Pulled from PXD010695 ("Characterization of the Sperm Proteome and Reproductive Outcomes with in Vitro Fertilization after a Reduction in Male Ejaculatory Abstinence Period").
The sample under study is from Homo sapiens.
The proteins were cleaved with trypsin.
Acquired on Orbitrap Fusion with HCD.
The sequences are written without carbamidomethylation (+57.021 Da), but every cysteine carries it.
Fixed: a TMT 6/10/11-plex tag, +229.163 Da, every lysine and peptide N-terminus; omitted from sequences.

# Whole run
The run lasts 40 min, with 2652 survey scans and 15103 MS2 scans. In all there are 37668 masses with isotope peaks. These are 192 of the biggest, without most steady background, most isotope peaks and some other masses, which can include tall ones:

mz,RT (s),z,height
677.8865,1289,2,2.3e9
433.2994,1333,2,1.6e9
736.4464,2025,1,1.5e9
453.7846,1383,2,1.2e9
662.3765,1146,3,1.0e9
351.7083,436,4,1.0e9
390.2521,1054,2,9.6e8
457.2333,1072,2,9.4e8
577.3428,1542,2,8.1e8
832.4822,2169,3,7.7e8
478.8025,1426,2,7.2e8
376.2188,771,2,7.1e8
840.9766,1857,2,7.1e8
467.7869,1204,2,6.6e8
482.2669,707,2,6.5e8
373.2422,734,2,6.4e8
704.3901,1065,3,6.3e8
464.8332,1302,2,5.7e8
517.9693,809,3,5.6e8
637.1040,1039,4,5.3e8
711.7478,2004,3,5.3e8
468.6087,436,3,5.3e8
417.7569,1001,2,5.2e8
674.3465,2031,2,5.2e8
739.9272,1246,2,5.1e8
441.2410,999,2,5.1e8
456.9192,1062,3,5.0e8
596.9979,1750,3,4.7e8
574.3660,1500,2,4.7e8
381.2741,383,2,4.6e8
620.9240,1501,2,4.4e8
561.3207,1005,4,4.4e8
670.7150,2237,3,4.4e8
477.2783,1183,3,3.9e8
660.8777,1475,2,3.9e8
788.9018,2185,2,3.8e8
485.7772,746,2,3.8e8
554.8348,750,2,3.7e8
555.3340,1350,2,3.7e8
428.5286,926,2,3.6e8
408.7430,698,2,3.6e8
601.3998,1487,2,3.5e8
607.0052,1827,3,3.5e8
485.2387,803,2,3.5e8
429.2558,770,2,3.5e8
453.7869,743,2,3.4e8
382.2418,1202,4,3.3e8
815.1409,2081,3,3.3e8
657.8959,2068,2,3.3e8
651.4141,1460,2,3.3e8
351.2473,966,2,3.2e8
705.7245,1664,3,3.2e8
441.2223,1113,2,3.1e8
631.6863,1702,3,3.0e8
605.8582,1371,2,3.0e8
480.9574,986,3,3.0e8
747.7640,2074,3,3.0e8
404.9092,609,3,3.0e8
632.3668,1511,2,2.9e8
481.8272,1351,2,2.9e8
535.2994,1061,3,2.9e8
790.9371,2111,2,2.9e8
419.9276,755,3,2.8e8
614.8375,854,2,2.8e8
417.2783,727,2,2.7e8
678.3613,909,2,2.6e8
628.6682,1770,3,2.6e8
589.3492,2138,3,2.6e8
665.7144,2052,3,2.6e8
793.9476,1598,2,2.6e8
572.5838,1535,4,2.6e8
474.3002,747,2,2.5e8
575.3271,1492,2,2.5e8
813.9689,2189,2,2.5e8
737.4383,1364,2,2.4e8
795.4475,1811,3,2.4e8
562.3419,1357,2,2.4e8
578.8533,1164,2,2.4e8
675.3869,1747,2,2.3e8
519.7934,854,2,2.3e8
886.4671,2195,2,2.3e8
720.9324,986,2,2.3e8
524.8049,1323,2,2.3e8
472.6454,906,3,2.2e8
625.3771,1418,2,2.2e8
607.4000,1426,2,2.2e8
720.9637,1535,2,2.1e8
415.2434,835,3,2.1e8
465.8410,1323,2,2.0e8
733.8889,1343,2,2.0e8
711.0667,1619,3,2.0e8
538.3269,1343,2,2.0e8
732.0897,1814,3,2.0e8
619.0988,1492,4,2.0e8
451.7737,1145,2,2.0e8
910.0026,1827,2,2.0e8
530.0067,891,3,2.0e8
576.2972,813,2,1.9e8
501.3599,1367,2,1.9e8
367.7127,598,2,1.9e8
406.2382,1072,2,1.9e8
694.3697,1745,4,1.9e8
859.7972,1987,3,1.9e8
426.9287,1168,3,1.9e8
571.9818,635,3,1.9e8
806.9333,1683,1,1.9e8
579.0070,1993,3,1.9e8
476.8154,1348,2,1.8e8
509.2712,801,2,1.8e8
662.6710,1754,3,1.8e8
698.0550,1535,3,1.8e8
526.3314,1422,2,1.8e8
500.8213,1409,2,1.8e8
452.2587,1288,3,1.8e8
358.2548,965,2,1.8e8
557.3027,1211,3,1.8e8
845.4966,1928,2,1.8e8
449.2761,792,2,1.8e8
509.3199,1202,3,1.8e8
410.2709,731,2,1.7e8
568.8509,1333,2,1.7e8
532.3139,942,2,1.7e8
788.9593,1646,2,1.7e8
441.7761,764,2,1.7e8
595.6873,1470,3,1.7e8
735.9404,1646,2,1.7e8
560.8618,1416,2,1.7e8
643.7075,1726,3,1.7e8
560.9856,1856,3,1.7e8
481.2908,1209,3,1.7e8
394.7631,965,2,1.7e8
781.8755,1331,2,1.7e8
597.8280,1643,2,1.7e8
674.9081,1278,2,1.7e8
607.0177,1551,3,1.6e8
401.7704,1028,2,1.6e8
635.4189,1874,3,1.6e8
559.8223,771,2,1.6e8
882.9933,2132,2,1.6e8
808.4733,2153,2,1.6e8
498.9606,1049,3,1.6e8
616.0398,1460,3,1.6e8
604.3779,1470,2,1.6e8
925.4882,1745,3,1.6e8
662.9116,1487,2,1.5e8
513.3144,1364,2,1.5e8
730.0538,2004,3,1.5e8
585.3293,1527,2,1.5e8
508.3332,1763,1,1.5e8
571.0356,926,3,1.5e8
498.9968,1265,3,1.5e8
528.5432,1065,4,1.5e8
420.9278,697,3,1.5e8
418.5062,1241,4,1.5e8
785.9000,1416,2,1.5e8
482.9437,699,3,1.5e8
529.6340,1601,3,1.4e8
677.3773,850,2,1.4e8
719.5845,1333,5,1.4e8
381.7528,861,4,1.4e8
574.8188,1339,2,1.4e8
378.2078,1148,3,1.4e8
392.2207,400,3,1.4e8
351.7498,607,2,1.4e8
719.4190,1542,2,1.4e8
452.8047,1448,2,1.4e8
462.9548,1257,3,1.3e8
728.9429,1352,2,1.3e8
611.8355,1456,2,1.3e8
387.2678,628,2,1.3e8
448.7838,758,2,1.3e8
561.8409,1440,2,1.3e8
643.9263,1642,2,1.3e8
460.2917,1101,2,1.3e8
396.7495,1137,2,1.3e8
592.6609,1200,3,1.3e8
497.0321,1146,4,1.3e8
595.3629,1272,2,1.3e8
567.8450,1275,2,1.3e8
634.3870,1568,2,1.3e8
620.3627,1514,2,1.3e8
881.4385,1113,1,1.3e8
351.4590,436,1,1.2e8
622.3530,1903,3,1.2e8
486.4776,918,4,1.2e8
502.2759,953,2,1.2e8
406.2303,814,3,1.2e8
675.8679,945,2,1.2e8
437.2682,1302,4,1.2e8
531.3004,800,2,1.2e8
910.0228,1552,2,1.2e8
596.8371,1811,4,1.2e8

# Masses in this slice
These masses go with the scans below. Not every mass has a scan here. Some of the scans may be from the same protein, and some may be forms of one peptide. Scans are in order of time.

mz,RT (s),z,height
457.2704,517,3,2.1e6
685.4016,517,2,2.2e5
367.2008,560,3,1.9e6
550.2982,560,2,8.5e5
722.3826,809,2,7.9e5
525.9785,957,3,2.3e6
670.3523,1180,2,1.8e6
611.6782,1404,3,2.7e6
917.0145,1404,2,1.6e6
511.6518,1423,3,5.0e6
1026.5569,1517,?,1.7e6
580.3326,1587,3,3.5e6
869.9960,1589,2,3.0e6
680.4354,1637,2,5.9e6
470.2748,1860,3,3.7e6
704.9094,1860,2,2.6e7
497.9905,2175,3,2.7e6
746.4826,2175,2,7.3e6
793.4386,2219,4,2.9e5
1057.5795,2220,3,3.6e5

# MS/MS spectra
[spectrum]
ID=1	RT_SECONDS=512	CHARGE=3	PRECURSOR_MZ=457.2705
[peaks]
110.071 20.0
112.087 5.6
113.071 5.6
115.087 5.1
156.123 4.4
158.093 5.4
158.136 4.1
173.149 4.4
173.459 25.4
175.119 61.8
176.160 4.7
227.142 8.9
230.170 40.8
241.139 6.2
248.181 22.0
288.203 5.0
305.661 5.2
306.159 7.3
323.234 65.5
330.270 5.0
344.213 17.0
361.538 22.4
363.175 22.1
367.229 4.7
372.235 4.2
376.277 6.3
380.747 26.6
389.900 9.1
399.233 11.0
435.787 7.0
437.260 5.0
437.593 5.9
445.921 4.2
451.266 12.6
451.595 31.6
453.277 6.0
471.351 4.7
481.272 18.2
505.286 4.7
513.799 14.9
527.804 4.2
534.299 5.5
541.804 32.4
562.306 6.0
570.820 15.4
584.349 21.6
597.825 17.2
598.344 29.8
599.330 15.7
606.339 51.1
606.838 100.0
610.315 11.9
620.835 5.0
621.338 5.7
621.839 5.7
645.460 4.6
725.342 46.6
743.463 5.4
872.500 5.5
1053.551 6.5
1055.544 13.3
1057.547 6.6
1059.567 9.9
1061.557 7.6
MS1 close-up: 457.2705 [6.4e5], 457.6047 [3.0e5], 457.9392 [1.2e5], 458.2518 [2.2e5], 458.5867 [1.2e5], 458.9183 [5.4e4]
Fragment ions: y1+ (175.119), y2+ (288.203), y3+ (645.460), y3++ (323.234), y4++ (380.747), y6++ (513.799), b1+ (344.213), b2+ (481.272), b2++ (241.139), b3+ (610.315), b3++ (305.661), b4+ (725.342), b4++ (363.175), b5++ (541.804), b6++ (598.344), y1-NH3+ (158.093), y4-NH3+ (743.463), y4-NH3++ (372.235), y5-NH3+ (872.500), y6-NH3++ (505.286), a2+ (453.277), precursor-H2O+++ (451.266), precursor-NH3+++ (451.595), internal KI (471.351), imm(H) (110.071), imm(R-NH3) (112.087), whole tag (230.170)
Sequence: NHEDKIR, probability 99%

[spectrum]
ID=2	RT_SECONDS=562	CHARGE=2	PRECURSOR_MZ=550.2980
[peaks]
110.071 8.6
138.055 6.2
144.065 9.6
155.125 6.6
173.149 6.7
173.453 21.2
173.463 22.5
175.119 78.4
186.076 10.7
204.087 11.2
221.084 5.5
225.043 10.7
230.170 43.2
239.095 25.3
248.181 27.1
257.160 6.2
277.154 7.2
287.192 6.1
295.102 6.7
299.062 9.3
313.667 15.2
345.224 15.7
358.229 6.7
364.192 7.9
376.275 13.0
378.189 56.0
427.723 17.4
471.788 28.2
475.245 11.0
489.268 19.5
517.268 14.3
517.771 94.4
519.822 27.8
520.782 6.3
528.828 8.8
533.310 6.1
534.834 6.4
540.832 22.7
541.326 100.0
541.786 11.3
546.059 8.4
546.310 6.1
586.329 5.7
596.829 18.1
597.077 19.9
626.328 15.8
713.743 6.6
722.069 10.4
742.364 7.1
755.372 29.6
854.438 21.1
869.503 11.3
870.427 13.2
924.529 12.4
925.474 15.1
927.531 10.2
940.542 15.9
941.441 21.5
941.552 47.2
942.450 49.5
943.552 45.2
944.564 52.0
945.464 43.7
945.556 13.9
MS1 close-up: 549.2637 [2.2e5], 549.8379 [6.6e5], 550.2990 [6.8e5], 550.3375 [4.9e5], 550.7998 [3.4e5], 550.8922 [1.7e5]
Fragment ions: y1+ (175.119), y3+ (345.224), y6+ (742.364), b1+ (287.192), b2+ (358.229), b3+ (489.268), b4+ (626.328), b4++ (313.667), b5+ (755.372), b5++ (378.189), b6+ (854.438), b6++ (427.723), b7+ (925.474), precursor-NH3++ (541.786), imm(H) (110.071), whole tag (230.170)
Sequence: GAMHEVAR, probability 99%

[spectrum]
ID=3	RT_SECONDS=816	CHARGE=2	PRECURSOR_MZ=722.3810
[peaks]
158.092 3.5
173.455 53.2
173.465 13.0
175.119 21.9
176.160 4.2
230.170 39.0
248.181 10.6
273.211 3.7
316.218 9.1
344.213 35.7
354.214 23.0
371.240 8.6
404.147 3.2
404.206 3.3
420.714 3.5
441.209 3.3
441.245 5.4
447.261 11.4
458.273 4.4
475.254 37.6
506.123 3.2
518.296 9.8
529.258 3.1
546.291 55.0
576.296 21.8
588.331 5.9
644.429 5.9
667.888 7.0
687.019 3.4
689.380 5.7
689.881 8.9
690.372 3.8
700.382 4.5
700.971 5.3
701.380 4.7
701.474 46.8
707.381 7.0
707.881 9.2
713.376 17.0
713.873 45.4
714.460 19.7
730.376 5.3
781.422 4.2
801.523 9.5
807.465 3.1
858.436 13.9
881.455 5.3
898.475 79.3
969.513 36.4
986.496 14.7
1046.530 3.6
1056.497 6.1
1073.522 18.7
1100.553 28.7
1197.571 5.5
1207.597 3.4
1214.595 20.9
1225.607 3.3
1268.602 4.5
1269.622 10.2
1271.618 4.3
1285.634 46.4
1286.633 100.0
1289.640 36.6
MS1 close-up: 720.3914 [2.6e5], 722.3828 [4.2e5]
Fragment ions: y1+ (175.119), y3+ (371.240), y4+ (458.273), y8+ (898.475), y9+ (969.513), y10+ (1100.553), b1+ (344.213), b2+ (475.254), b3+ (546.291), b5+ (730.376), b6+ (858.436), b7+ (986.496), b8+ (1073.522), y1-NH3+ (158.092), y3-NH3+ (354.214), y4-NH3+ (441.245), y8-NH3+ (881.455), b8-NH3+ (1056.497), a1+ (316.218), a2+ (447.261), a3+ (518.296), precursor-H2O++ (713.376), precursor-NH3++ (713.873), internal PSQQ (441.209), whole tag (230.170)
Sequence: NMAPSQQSPVR, probability 99%

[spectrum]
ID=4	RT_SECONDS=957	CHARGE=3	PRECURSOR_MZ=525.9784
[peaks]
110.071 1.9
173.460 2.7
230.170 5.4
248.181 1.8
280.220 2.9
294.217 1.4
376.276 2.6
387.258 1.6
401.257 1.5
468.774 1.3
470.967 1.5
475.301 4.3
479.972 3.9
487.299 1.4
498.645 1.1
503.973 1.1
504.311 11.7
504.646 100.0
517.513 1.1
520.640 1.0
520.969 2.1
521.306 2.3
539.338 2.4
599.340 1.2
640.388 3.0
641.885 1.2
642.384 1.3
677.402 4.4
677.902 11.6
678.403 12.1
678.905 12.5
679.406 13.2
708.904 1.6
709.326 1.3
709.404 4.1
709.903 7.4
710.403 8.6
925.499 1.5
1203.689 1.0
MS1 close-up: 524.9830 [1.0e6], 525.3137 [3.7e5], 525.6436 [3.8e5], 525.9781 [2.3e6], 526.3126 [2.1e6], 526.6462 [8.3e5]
Fragment ions: y1+ (376.276), y2+ (539.338), y3+ (640.388), b1++ (294.217), b4++ (468.774), y6-CH4SO+ (925.499), precursor-CH4SO+++ (504.646), whole tag (230.170)
Sequence: KM[Oxidation]MATYK, probability 45%; KMM[Oxidation]ATYK, probability 45%
Too few site-determining ions to place the modification firmly.

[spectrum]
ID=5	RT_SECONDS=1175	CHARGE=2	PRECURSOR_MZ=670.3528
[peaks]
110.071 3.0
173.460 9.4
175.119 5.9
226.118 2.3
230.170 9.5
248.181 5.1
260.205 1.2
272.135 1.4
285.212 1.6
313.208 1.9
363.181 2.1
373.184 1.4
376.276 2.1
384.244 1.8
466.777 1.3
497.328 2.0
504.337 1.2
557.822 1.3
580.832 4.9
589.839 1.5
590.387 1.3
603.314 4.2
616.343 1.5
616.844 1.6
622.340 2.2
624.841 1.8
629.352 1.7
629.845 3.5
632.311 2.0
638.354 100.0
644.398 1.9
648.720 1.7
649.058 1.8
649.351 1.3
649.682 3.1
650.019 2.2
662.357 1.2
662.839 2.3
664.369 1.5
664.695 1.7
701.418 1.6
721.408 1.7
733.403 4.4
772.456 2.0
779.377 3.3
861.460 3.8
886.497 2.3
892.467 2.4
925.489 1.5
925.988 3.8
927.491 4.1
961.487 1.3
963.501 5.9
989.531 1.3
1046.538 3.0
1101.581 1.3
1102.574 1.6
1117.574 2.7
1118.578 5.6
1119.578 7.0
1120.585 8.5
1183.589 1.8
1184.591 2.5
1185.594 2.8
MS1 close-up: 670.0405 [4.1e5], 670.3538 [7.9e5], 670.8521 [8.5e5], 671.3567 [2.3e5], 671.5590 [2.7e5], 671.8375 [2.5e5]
Fragment ions: y1+ (175.119), y6+ (632.311), y7+ (779.377), y8+ (892.467), y9+ (963.501), y2-NH3+ (272.135), y3-NH3+ (373.184), b2-CH4SO+ (384.244), b3-CH4SO+ (497.328), b4-CH4SO+ (644.398), b5-CH4SO+ (701.418), b6-CH4SO+ (772.456), b7-CH4SO+ (886.497), precursor-CH4SO++ (638.354), whole tag (230.170)
Sequence: M[Oxidation]ALFGANTNR, probability 90%

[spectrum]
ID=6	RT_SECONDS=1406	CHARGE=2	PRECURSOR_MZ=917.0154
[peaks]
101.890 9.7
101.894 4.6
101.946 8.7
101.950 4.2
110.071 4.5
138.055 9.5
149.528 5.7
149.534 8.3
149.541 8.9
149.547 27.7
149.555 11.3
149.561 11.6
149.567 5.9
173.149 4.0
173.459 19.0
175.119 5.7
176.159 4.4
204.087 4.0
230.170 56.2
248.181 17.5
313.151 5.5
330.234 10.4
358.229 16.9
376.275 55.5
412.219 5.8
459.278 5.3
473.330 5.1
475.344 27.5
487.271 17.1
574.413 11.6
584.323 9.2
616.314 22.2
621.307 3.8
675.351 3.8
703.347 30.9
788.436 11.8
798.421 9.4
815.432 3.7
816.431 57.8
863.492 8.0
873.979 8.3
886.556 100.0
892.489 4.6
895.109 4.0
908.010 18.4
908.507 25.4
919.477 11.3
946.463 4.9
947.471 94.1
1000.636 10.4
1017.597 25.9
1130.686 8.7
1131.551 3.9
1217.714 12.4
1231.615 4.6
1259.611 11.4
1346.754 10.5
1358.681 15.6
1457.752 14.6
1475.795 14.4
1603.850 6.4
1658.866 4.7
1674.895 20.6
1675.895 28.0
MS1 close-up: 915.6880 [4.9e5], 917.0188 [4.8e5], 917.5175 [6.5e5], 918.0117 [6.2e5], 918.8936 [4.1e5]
Fragment ions: y1+ (376.275), y2+ (475.344), y3+ (574.413), y6+ (886.556), y7+ (1017.597), y8+ (1130.686), y9+ (1217.714), y10+ (1346.754), y11+ (1475.795), b1+ (358.229), b2+ (487.271), b3+ (616.314), b4+ (703.347), b5+ (816.431), b6+ (947.471), b8+ (1131.551), b9+ (1259.611), b10+ (1358.681), b11+ (1457.752), b5-H2O+ (798.421), a1+ (330.234), a2+ (459.278), a4+ (675.351), a5+ (788.436), a6+ (919.477), a9+ (1231.615), precursor-H2O++ (908.010), precursor-NH3++ (908.507), internal PSQ (313.151), internal PSQV (412.219), whole tag (230.170)
Sequence: QEESLMPSQVVK, probability 99%

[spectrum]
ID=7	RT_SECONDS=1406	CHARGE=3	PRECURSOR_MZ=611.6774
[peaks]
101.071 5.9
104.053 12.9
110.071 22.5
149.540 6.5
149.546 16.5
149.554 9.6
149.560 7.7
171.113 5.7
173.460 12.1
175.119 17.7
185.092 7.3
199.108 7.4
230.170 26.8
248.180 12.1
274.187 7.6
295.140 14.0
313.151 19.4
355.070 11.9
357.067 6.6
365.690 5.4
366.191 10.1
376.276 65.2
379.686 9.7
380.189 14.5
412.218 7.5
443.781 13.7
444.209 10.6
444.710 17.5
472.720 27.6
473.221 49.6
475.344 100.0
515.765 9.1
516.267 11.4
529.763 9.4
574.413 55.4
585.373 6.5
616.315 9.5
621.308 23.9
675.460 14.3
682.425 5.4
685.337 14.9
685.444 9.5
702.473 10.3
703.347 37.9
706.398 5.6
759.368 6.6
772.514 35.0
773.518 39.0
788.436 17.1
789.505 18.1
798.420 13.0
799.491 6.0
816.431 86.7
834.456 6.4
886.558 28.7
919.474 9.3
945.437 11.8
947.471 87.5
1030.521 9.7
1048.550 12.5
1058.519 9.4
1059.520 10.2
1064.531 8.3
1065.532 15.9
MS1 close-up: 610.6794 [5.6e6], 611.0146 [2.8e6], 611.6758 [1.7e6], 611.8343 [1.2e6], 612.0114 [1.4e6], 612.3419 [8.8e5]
Same neutral mass as scan 6, in a different charge state and at about the same time. Shared peaks include scan 6's b3+, b4+, b5+, b6+, y1+, y2+, y3+ and y6+.
Fragment ions: y1+ (376.276), y2+ (475.344), y3+ (574.413), y4+ (702.473), y5+ (789.505), y6+ (886.558), y6++ (443.781), b3+ (616.315), b4+ (703.347), b5+ (816.431), b6+ (947.471), y4-NH3+ (685.444), b4-H2O+ (685.337), b5-H2O+ (798.420), a5+ (788.436), a6+ (919.474), internal PS (185.092), internal PSQ-H2O (295.140), internal PSQ (313.151), internal PSQV (412.218), imm(Q) (101.071), imm(M) (104.053), whole tag (230.170)
Sequence: QEESLMPSQVVK, probability 99%

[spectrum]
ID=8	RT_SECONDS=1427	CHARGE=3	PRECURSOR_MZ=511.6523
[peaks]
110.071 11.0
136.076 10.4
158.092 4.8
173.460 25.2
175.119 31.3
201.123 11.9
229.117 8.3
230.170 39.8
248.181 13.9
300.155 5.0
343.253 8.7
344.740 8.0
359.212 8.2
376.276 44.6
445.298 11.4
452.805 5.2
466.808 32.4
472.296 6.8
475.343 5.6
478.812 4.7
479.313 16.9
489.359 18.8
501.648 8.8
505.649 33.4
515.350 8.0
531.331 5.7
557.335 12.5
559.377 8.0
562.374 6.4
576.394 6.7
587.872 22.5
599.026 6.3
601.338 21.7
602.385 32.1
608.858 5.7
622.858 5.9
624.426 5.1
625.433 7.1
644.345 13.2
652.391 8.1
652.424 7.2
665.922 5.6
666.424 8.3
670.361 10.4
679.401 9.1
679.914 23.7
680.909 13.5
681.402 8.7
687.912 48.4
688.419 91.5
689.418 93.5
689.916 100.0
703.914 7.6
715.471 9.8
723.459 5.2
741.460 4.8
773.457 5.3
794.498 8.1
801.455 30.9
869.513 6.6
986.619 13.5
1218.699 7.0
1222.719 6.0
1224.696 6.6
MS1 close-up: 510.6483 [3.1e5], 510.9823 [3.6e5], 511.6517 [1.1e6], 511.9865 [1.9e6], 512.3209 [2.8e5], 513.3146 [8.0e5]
Fragment ions: y1+ (175.119), y6++ (466.808), y7++ (531.331), y8++ (587.872), b1+ (359.212), b2+ (472.296), b3+ (601.338), b5+ (801.455), b8++ (679.914), y1-NH3+ (158.092), y2-NH3+ (515.350), y3-NH3+ (602.385), y4-NH3+ (715.471), b4-H2O+ (670.361), a5+ (773.457), precursor-H2O+++ (505.649), whole tag (230.170)
Sequence: ELESIISKR, probability 99%

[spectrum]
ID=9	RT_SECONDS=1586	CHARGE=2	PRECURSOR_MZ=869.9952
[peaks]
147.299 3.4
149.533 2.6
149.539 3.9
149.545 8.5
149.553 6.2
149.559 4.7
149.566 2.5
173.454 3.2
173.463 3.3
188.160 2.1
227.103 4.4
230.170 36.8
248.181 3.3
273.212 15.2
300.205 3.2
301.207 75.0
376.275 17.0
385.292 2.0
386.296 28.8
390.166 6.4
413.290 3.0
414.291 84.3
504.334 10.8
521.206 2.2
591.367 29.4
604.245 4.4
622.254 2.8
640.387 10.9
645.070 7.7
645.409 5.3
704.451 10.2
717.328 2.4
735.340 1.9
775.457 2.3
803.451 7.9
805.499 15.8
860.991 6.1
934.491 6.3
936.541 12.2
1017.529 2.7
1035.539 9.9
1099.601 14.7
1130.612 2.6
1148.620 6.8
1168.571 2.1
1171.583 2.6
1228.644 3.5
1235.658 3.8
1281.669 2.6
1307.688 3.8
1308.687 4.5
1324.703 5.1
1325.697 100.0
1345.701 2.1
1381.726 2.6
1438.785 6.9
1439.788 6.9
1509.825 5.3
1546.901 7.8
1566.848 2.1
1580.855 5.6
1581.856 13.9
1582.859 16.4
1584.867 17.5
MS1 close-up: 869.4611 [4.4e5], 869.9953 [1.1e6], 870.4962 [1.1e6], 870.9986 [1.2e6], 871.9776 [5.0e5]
Fragment ions: y1+ (376.275), y2+ (504.334), y3+ (591.367), y4+ (704.451), y5+ (805.499), y6+ (936.541), y7+ (1099.601), y8+ (1228.644), y9+ (1325.697), y10+ (1438.785), b1+ (301.207), b2+ (414.291), b4+ (640.387), b5+ (803.451), b6+ (934.491), b7+ (1035.539), b8+ (1148.620), b9+ (1235.658), y9-H2O+ (1307.688), b7-H2O+ (1017.529), b8-H2O+ (1130.612), b10-H2O+ (1345.701), a1+ (273.212), a2+ (386.296), a5+ (775.457), precursor-H2O++ (860.991), internal PE (227.103), internal PEY (390.166), internal PEYM (521.206), internal PEYMT (622.254), internal PEYMTI (735.340), whole tag (230.170), y9-H2O+ iso1 (1308.687), y10+ iso1 (1439.788)
Sequence: AIPEYMTISQK, probability 99%

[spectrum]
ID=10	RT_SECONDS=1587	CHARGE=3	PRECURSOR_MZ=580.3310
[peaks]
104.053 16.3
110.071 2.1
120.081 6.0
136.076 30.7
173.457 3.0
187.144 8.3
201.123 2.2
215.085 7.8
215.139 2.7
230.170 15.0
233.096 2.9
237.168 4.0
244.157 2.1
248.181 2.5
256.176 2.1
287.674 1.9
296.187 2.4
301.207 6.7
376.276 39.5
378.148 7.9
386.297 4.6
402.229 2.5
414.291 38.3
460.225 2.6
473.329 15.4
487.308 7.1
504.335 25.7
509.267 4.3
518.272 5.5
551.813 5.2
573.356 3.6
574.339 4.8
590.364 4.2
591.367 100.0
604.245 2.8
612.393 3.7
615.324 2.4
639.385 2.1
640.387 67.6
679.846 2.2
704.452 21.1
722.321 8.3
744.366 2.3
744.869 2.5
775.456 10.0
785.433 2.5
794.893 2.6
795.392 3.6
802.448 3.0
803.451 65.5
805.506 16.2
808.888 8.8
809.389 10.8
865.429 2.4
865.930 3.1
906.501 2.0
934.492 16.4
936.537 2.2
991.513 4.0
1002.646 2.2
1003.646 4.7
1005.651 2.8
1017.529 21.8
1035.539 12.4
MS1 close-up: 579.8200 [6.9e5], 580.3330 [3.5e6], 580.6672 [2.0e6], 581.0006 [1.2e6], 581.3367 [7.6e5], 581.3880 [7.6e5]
The same neutral mass as scan 9, in a different charge state and at about the same time. Shared peaks include scan 9's b6+, b7+, y1+, y2+, y3+, y4+, y5+ and y6+.
Fragment ions: y1+ (376.276), y2+ (504.335), y3+ (591.367), y3++ (296.187), y4+ (704.452), y5+ (805.506), y6+ (936.537), b1+ (301.207), b2+ (414.291), b4+ (640.387), b5+ (803.451), b6+ (934.492), b7+ (1035.539), y2-NH3+ (487.308), y2-NH3++ (244.157), y3-H2O+ (573.356), y3-NH3++ (287.674), b5-H2O+ (785.433), b7-H2O+ (1017.529), a2+ (386.297), a4+ (612.393), a5+ (775.456), a6+ (906.501), internal TI-CO (187.144), internal IS (201.123), internal MT-H2O (215.085), internal TI (215.139), internal MT (233.096), imm(M) (104.053), imm(Y) (136.076), whole tag (230.170)
Sequence: AIPEYMTISQK, probability 99%

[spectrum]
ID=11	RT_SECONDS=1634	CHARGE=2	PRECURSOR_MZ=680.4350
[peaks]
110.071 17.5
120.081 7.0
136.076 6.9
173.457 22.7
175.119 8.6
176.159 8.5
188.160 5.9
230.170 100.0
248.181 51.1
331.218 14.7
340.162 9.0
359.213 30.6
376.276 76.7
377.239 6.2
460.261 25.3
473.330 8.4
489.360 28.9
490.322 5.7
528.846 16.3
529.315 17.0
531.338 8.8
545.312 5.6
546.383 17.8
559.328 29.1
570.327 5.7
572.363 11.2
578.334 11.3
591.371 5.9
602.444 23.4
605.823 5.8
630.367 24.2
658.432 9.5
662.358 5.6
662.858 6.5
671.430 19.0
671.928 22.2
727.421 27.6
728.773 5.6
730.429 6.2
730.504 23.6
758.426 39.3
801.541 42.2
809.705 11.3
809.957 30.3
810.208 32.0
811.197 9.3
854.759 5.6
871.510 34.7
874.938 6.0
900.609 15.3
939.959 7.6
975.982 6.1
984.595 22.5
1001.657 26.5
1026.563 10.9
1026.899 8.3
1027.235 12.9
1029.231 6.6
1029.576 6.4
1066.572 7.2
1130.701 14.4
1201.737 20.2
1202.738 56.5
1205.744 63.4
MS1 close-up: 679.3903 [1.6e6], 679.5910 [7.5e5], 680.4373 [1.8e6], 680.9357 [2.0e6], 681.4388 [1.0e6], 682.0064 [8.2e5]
Fragment ions: y1+ (376.276), y2+ (489.360), y3+ (602.444), y4+ (730.504), y5+ (801.541), y6+ (900.609), y7+ (1001.657), b1+ (359.213), b2+ (460.261), b3+ (559.328), b4+ (630.367), b5+ (758.426), b6+ (871.510), b7+ (984.595), a1+ (331.218), a3+ (531.338), a5+ (730.429), precursor-H2O++ (671.430), precursor-NH3++ (671.928), whole tag (230.170)
Sequence: ETVAQLLK, probability 99%

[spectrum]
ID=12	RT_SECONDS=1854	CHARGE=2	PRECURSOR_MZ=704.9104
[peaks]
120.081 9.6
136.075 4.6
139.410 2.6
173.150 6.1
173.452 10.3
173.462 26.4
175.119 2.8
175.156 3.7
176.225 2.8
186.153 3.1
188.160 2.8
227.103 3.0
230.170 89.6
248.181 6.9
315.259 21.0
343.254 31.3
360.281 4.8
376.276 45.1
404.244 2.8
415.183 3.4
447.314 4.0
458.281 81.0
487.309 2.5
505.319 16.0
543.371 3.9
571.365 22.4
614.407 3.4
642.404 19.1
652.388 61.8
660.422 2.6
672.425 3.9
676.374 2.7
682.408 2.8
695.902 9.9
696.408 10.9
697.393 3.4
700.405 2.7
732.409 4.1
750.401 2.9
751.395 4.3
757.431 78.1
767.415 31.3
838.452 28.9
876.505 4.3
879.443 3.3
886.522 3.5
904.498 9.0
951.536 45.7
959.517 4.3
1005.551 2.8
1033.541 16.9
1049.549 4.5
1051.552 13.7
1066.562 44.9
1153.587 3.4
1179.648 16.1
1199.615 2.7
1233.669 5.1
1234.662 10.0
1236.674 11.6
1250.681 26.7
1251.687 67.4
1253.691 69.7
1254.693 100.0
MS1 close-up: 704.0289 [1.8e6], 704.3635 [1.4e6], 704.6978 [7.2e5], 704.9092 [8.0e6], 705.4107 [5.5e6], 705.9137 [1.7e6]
Fragment ions: y1+ (376.276), y2+ (505.319), y3+ (652.388), y4+ (767.415), y5+ (838.452), y6+ (951.536), y7+ (1066.562), b1+ (343.254), b2+ (458.281), b3+ (571.365), b4+ (642.404), b5+ (757.431), b6+ (904.498), b7+ (1033.541), y2-H2O+ (487.309), a1+ (315.259), a3+ (543.371), a4+ (614.407), a6+ (876.505), a7+ (1005.551), precursor-H2O++ (695.902), internal DLAD (415.183), imm(F) (120.081), whole tag (230.170), precursor-H2O++ iso1 (696.408)
Sequence: IDLADFEK, probability 99%

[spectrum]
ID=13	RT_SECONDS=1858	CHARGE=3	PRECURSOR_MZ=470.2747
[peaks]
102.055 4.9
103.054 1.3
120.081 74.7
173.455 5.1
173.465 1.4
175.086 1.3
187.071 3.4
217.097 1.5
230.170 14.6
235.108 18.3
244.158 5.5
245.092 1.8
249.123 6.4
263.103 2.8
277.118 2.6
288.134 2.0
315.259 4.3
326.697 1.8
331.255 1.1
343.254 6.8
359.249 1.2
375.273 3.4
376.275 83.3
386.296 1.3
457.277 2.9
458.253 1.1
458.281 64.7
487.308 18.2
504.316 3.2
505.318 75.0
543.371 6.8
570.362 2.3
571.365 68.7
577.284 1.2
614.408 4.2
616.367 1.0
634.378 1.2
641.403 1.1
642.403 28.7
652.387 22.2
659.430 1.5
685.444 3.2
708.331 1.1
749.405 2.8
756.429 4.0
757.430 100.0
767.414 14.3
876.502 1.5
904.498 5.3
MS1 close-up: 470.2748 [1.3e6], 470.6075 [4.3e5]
Same neutral mass as scan 12, in a different charge state and at about the same time. Recurring here: that scan's b3+, b4+, b5+, b6+, y1+, y2+, y3+ and y4+.
Fragment ions: y1+ (376.275), y2+ (505.318), y3+ (652.387), y3++ (326.697), y4+ (767.414), b1+ (343.254), b2+ (458.281), b3+ (571.365), b4+ (642.403), b5+ (757.430), b6+ (904.498), y1-NH3+ (359.249), y2-H2O+ (487.308), y2-H2O++ (244.158), y3-H2O+ (634.378), y4-H2O+ (749.405), a1+ (315.259), a3+ (543.371), a4+ (614.408), a6+ (876.502), internal AD (187.071), internal DF-CO (235.108), internal FE-CO (249.123), internal DF (263.103), internal FE (277.118), imm(E) (102.055), imm(F) (120.081), whole tag (230.170)
Sequence: IDLADFEK, probability 99%

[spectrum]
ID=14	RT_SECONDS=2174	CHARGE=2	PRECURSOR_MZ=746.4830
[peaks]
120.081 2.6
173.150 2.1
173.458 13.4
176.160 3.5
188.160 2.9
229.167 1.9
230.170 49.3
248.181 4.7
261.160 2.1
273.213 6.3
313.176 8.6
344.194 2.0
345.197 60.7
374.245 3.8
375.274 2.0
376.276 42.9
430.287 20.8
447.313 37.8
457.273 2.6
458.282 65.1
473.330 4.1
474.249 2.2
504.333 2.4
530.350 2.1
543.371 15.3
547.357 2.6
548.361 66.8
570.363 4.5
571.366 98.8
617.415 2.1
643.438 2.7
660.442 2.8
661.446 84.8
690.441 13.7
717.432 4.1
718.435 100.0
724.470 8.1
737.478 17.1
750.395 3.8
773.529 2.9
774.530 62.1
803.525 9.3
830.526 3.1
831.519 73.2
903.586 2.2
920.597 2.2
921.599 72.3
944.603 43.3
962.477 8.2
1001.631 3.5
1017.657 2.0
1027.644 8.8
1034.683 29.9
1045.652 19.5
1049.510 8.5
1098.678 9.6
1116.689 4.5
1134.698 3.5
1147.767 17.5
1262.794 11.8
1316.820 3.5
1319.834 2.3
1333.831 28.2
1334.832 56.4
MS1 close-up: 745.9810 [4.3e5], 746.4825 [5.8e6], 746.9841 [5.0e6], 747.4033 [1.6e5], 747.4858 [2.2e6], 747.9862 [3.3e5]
Fragment ions: y1+ (376.276), y2+ (447.313), y3+ (548.361), y4+ (661.446), y5+ (774.530), y6+ (921.599), y7+ (1034.683), y8+ (1147.767), b1+ (345.197), b2+ (458.282), b3+ (571.366), b4+ (718.435), b5+ (831.519), b6+ (944.603), b7+ (1045.652), b8+ (1116.689), y3-H2O+ (530.350), y4-H2O+ (643.438), y6-H2O+ (903.586), y7-NH3+ (1017.657), b7-H2O+ (1027.644), b8-H2O+ (1098.678), a2+ (430.287), a3+ (543.371), a4+ (690.441), a5+ (803.525), precursor-H2O++ (737.478), internal LF (261.160), internal LLF (374.245), imm(F) (120.081), whole tag (230.170)
Sequence: DLLFILTAK, probability 99%

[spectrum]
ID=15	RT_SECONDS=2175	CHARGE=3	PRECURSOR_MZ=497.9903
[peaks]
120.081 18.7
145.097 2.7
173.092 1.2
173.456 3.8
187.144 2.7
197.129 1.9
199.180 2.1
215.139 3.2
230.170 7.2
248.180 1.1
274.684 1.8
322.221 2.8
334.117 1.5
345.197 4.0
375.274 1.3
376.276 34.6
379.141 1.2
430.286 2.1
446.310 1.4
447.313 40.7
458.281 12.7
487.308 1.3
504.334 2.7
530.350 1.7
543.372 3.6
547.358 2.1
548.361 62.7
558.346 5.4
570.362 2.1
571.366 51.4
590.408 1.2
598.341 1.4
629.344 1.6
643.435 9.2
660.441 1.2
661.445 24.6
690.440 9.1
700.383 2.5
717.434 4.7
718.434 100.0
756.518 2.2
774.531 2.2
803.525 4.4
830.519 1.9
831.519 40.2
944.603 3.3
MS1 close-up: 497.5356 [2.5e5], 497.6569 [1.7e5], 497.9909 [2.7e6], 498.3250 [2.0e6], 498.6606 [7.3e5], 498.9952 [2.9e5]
Same neutral mass as scan 14, at another charge and at about the same time. Recurring here: that scan's b4+, b5+, b6+, y1+, y2+, y3+, y4+ and y5+.
Fragment ions: y1+ (376.276), y2+ (447.313), y3+ (548.361), y3++ (274.684), y4+ (661.445), y5+ (774.531), b1+ (345.197), b2+ (458.281), b3+ (571.366), b4+ (718.434), b5+ (831.519), b6+ (944.603), y3-H2O+ (530.350), y4-H2O+ (643.435), y4-H2O++ (322.221), y5-H2O+ (756.518), a2+ (430.286), a3+ (543.372), a4+ (690.440), a5+ (803.525), internal TA-CO (145.097), internal TA (173.092), internal LT-CO (187.144), internal LT-H2O (197.129), internal LT (215.139), imm(F) (120.081), whole tag (230.170)
Sequence: DLLFILTAK, probability 99%

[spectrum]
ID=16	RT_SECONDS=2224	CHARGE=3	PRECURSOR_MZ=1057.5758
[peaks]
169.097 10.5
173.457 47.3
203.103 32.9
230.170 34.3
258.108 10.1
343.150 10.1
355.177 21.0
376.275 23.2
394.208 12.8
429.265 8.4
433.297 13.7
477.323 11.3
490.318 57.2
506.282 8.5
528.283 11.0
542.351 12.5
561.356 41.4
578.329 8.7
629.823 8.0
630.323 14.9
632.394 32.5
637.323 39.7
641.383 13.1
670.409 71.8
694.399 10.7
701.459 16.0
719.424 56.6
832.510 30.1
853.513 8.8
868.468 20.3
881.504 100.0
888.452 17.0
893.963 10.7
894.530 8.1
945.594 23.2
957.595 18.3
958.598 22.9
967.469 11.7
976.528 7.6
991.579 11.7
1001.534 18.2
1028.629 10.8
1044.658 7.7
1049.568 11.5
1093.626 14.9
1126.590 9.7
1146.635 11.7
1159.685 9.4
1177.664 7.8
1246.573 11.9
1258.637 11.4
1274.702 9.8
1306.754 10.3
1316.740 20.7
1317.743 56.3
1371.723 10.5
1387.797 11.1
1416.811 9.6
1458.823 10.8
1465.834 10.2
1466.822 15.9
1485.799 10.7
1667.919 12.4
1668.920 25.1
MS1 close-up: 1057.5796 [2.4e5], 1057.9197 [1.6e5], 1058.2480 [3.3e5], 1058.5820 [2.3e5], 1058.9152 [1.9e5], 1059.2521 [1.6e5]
Fragment ions: y1+ (376.275), y2+ (433.297), y3+ (490.318), y4+ (561.356), y5+ (632.394), y6+ (719.424), y7+ (832.510), y8+ (945.594), y9+ (1044.658), y10+ (1159.685), y11+ (1306.754), y24++ (1371.723), b2+ (429.265), b3+ (542.351), b4+ (670.409), b6+ (881.504), b9+ (1146.635), b10+ (1274.702), b11+ (1387.797), b12+ (1458.823), a6+ (853.513), internal PA (169.097), internal PPAQ (394.208), internal PPAQLA (578.329), whole tag (230.170)
Sequence: AQLQPNPPAQLANYEFDVLISAAGGK, probability 99%

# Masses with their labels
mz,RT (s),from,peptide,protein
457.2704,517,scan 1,NHEDKIR,EHD1
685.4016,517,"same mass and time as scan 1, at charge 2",NHEDKIR,EHD1
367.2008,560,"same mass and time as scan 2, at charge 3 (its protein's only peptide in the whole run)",GAMHEVAR,ZNHIT2 (rests on one peptide)
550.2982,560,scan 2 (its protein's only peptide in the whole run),GAMHEVAR,ZNHIT2 (rests on one peptide)
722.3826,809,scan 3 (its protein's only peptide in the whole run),NMAPSQQSPVR,ABI2 (rests on one peptide)
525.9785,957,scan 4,KM[Oxidation]MATYK (site uncertain),SDHB
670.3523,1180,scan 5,M[Oxidation]ALFGANTNR,ATP6V1E2
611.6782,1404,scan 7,QEESLMPSQVVK,EHD1
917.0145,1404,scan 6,QEESLMPSQVVK,EHD1
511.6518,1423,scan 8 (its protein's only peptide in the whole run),ELESIISKR,CD38 (rests on one peptide)
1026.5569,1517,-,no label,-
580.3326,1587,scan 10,AIPEYMTISQK,ATP6V1E2
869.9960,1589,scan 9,AIPEYMTISQK,ATP6V1E2
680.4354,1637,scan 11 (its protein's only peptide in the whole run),ETVAQLLK,TSNAXIP1 (rests on one peptide)
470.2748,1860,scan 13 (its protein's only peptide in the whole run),IDLADFEK,FGL1 (rests on one peptide)
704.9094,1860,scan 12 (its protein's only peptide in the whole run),IDLADFEK,FGL1 (rests on one peptide)
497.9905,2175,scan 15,DLLFILTAK,DDB1
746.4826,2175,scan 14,DLLFILTAK,DDB1
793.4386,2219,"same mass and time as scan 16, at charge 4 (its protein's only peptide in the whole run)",AQLQPNPPAQLANYEFDVLISAAGGK,MICAL1 (rests on one peptide)
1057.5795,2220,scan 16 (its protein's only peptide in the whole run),AQLQPNPPAQLANYEFDVLISAAGGK,MICAL1 (rests on one peptide)

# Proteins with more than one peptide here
- Scans 1, 6 and 7: 2 peptides of EH domain-containing protein 1 (EHD1, Q9H4M9). These scans cover residues 209-215 and 399-410 of its 534 residues.
- Scans 5, 9 and 10: 2 peptides of V-type proton ATPase subunit E 2 (ATP6V1E2, Q96A05). These scans cover residues 151-161 and 213-222 of its 226 residues.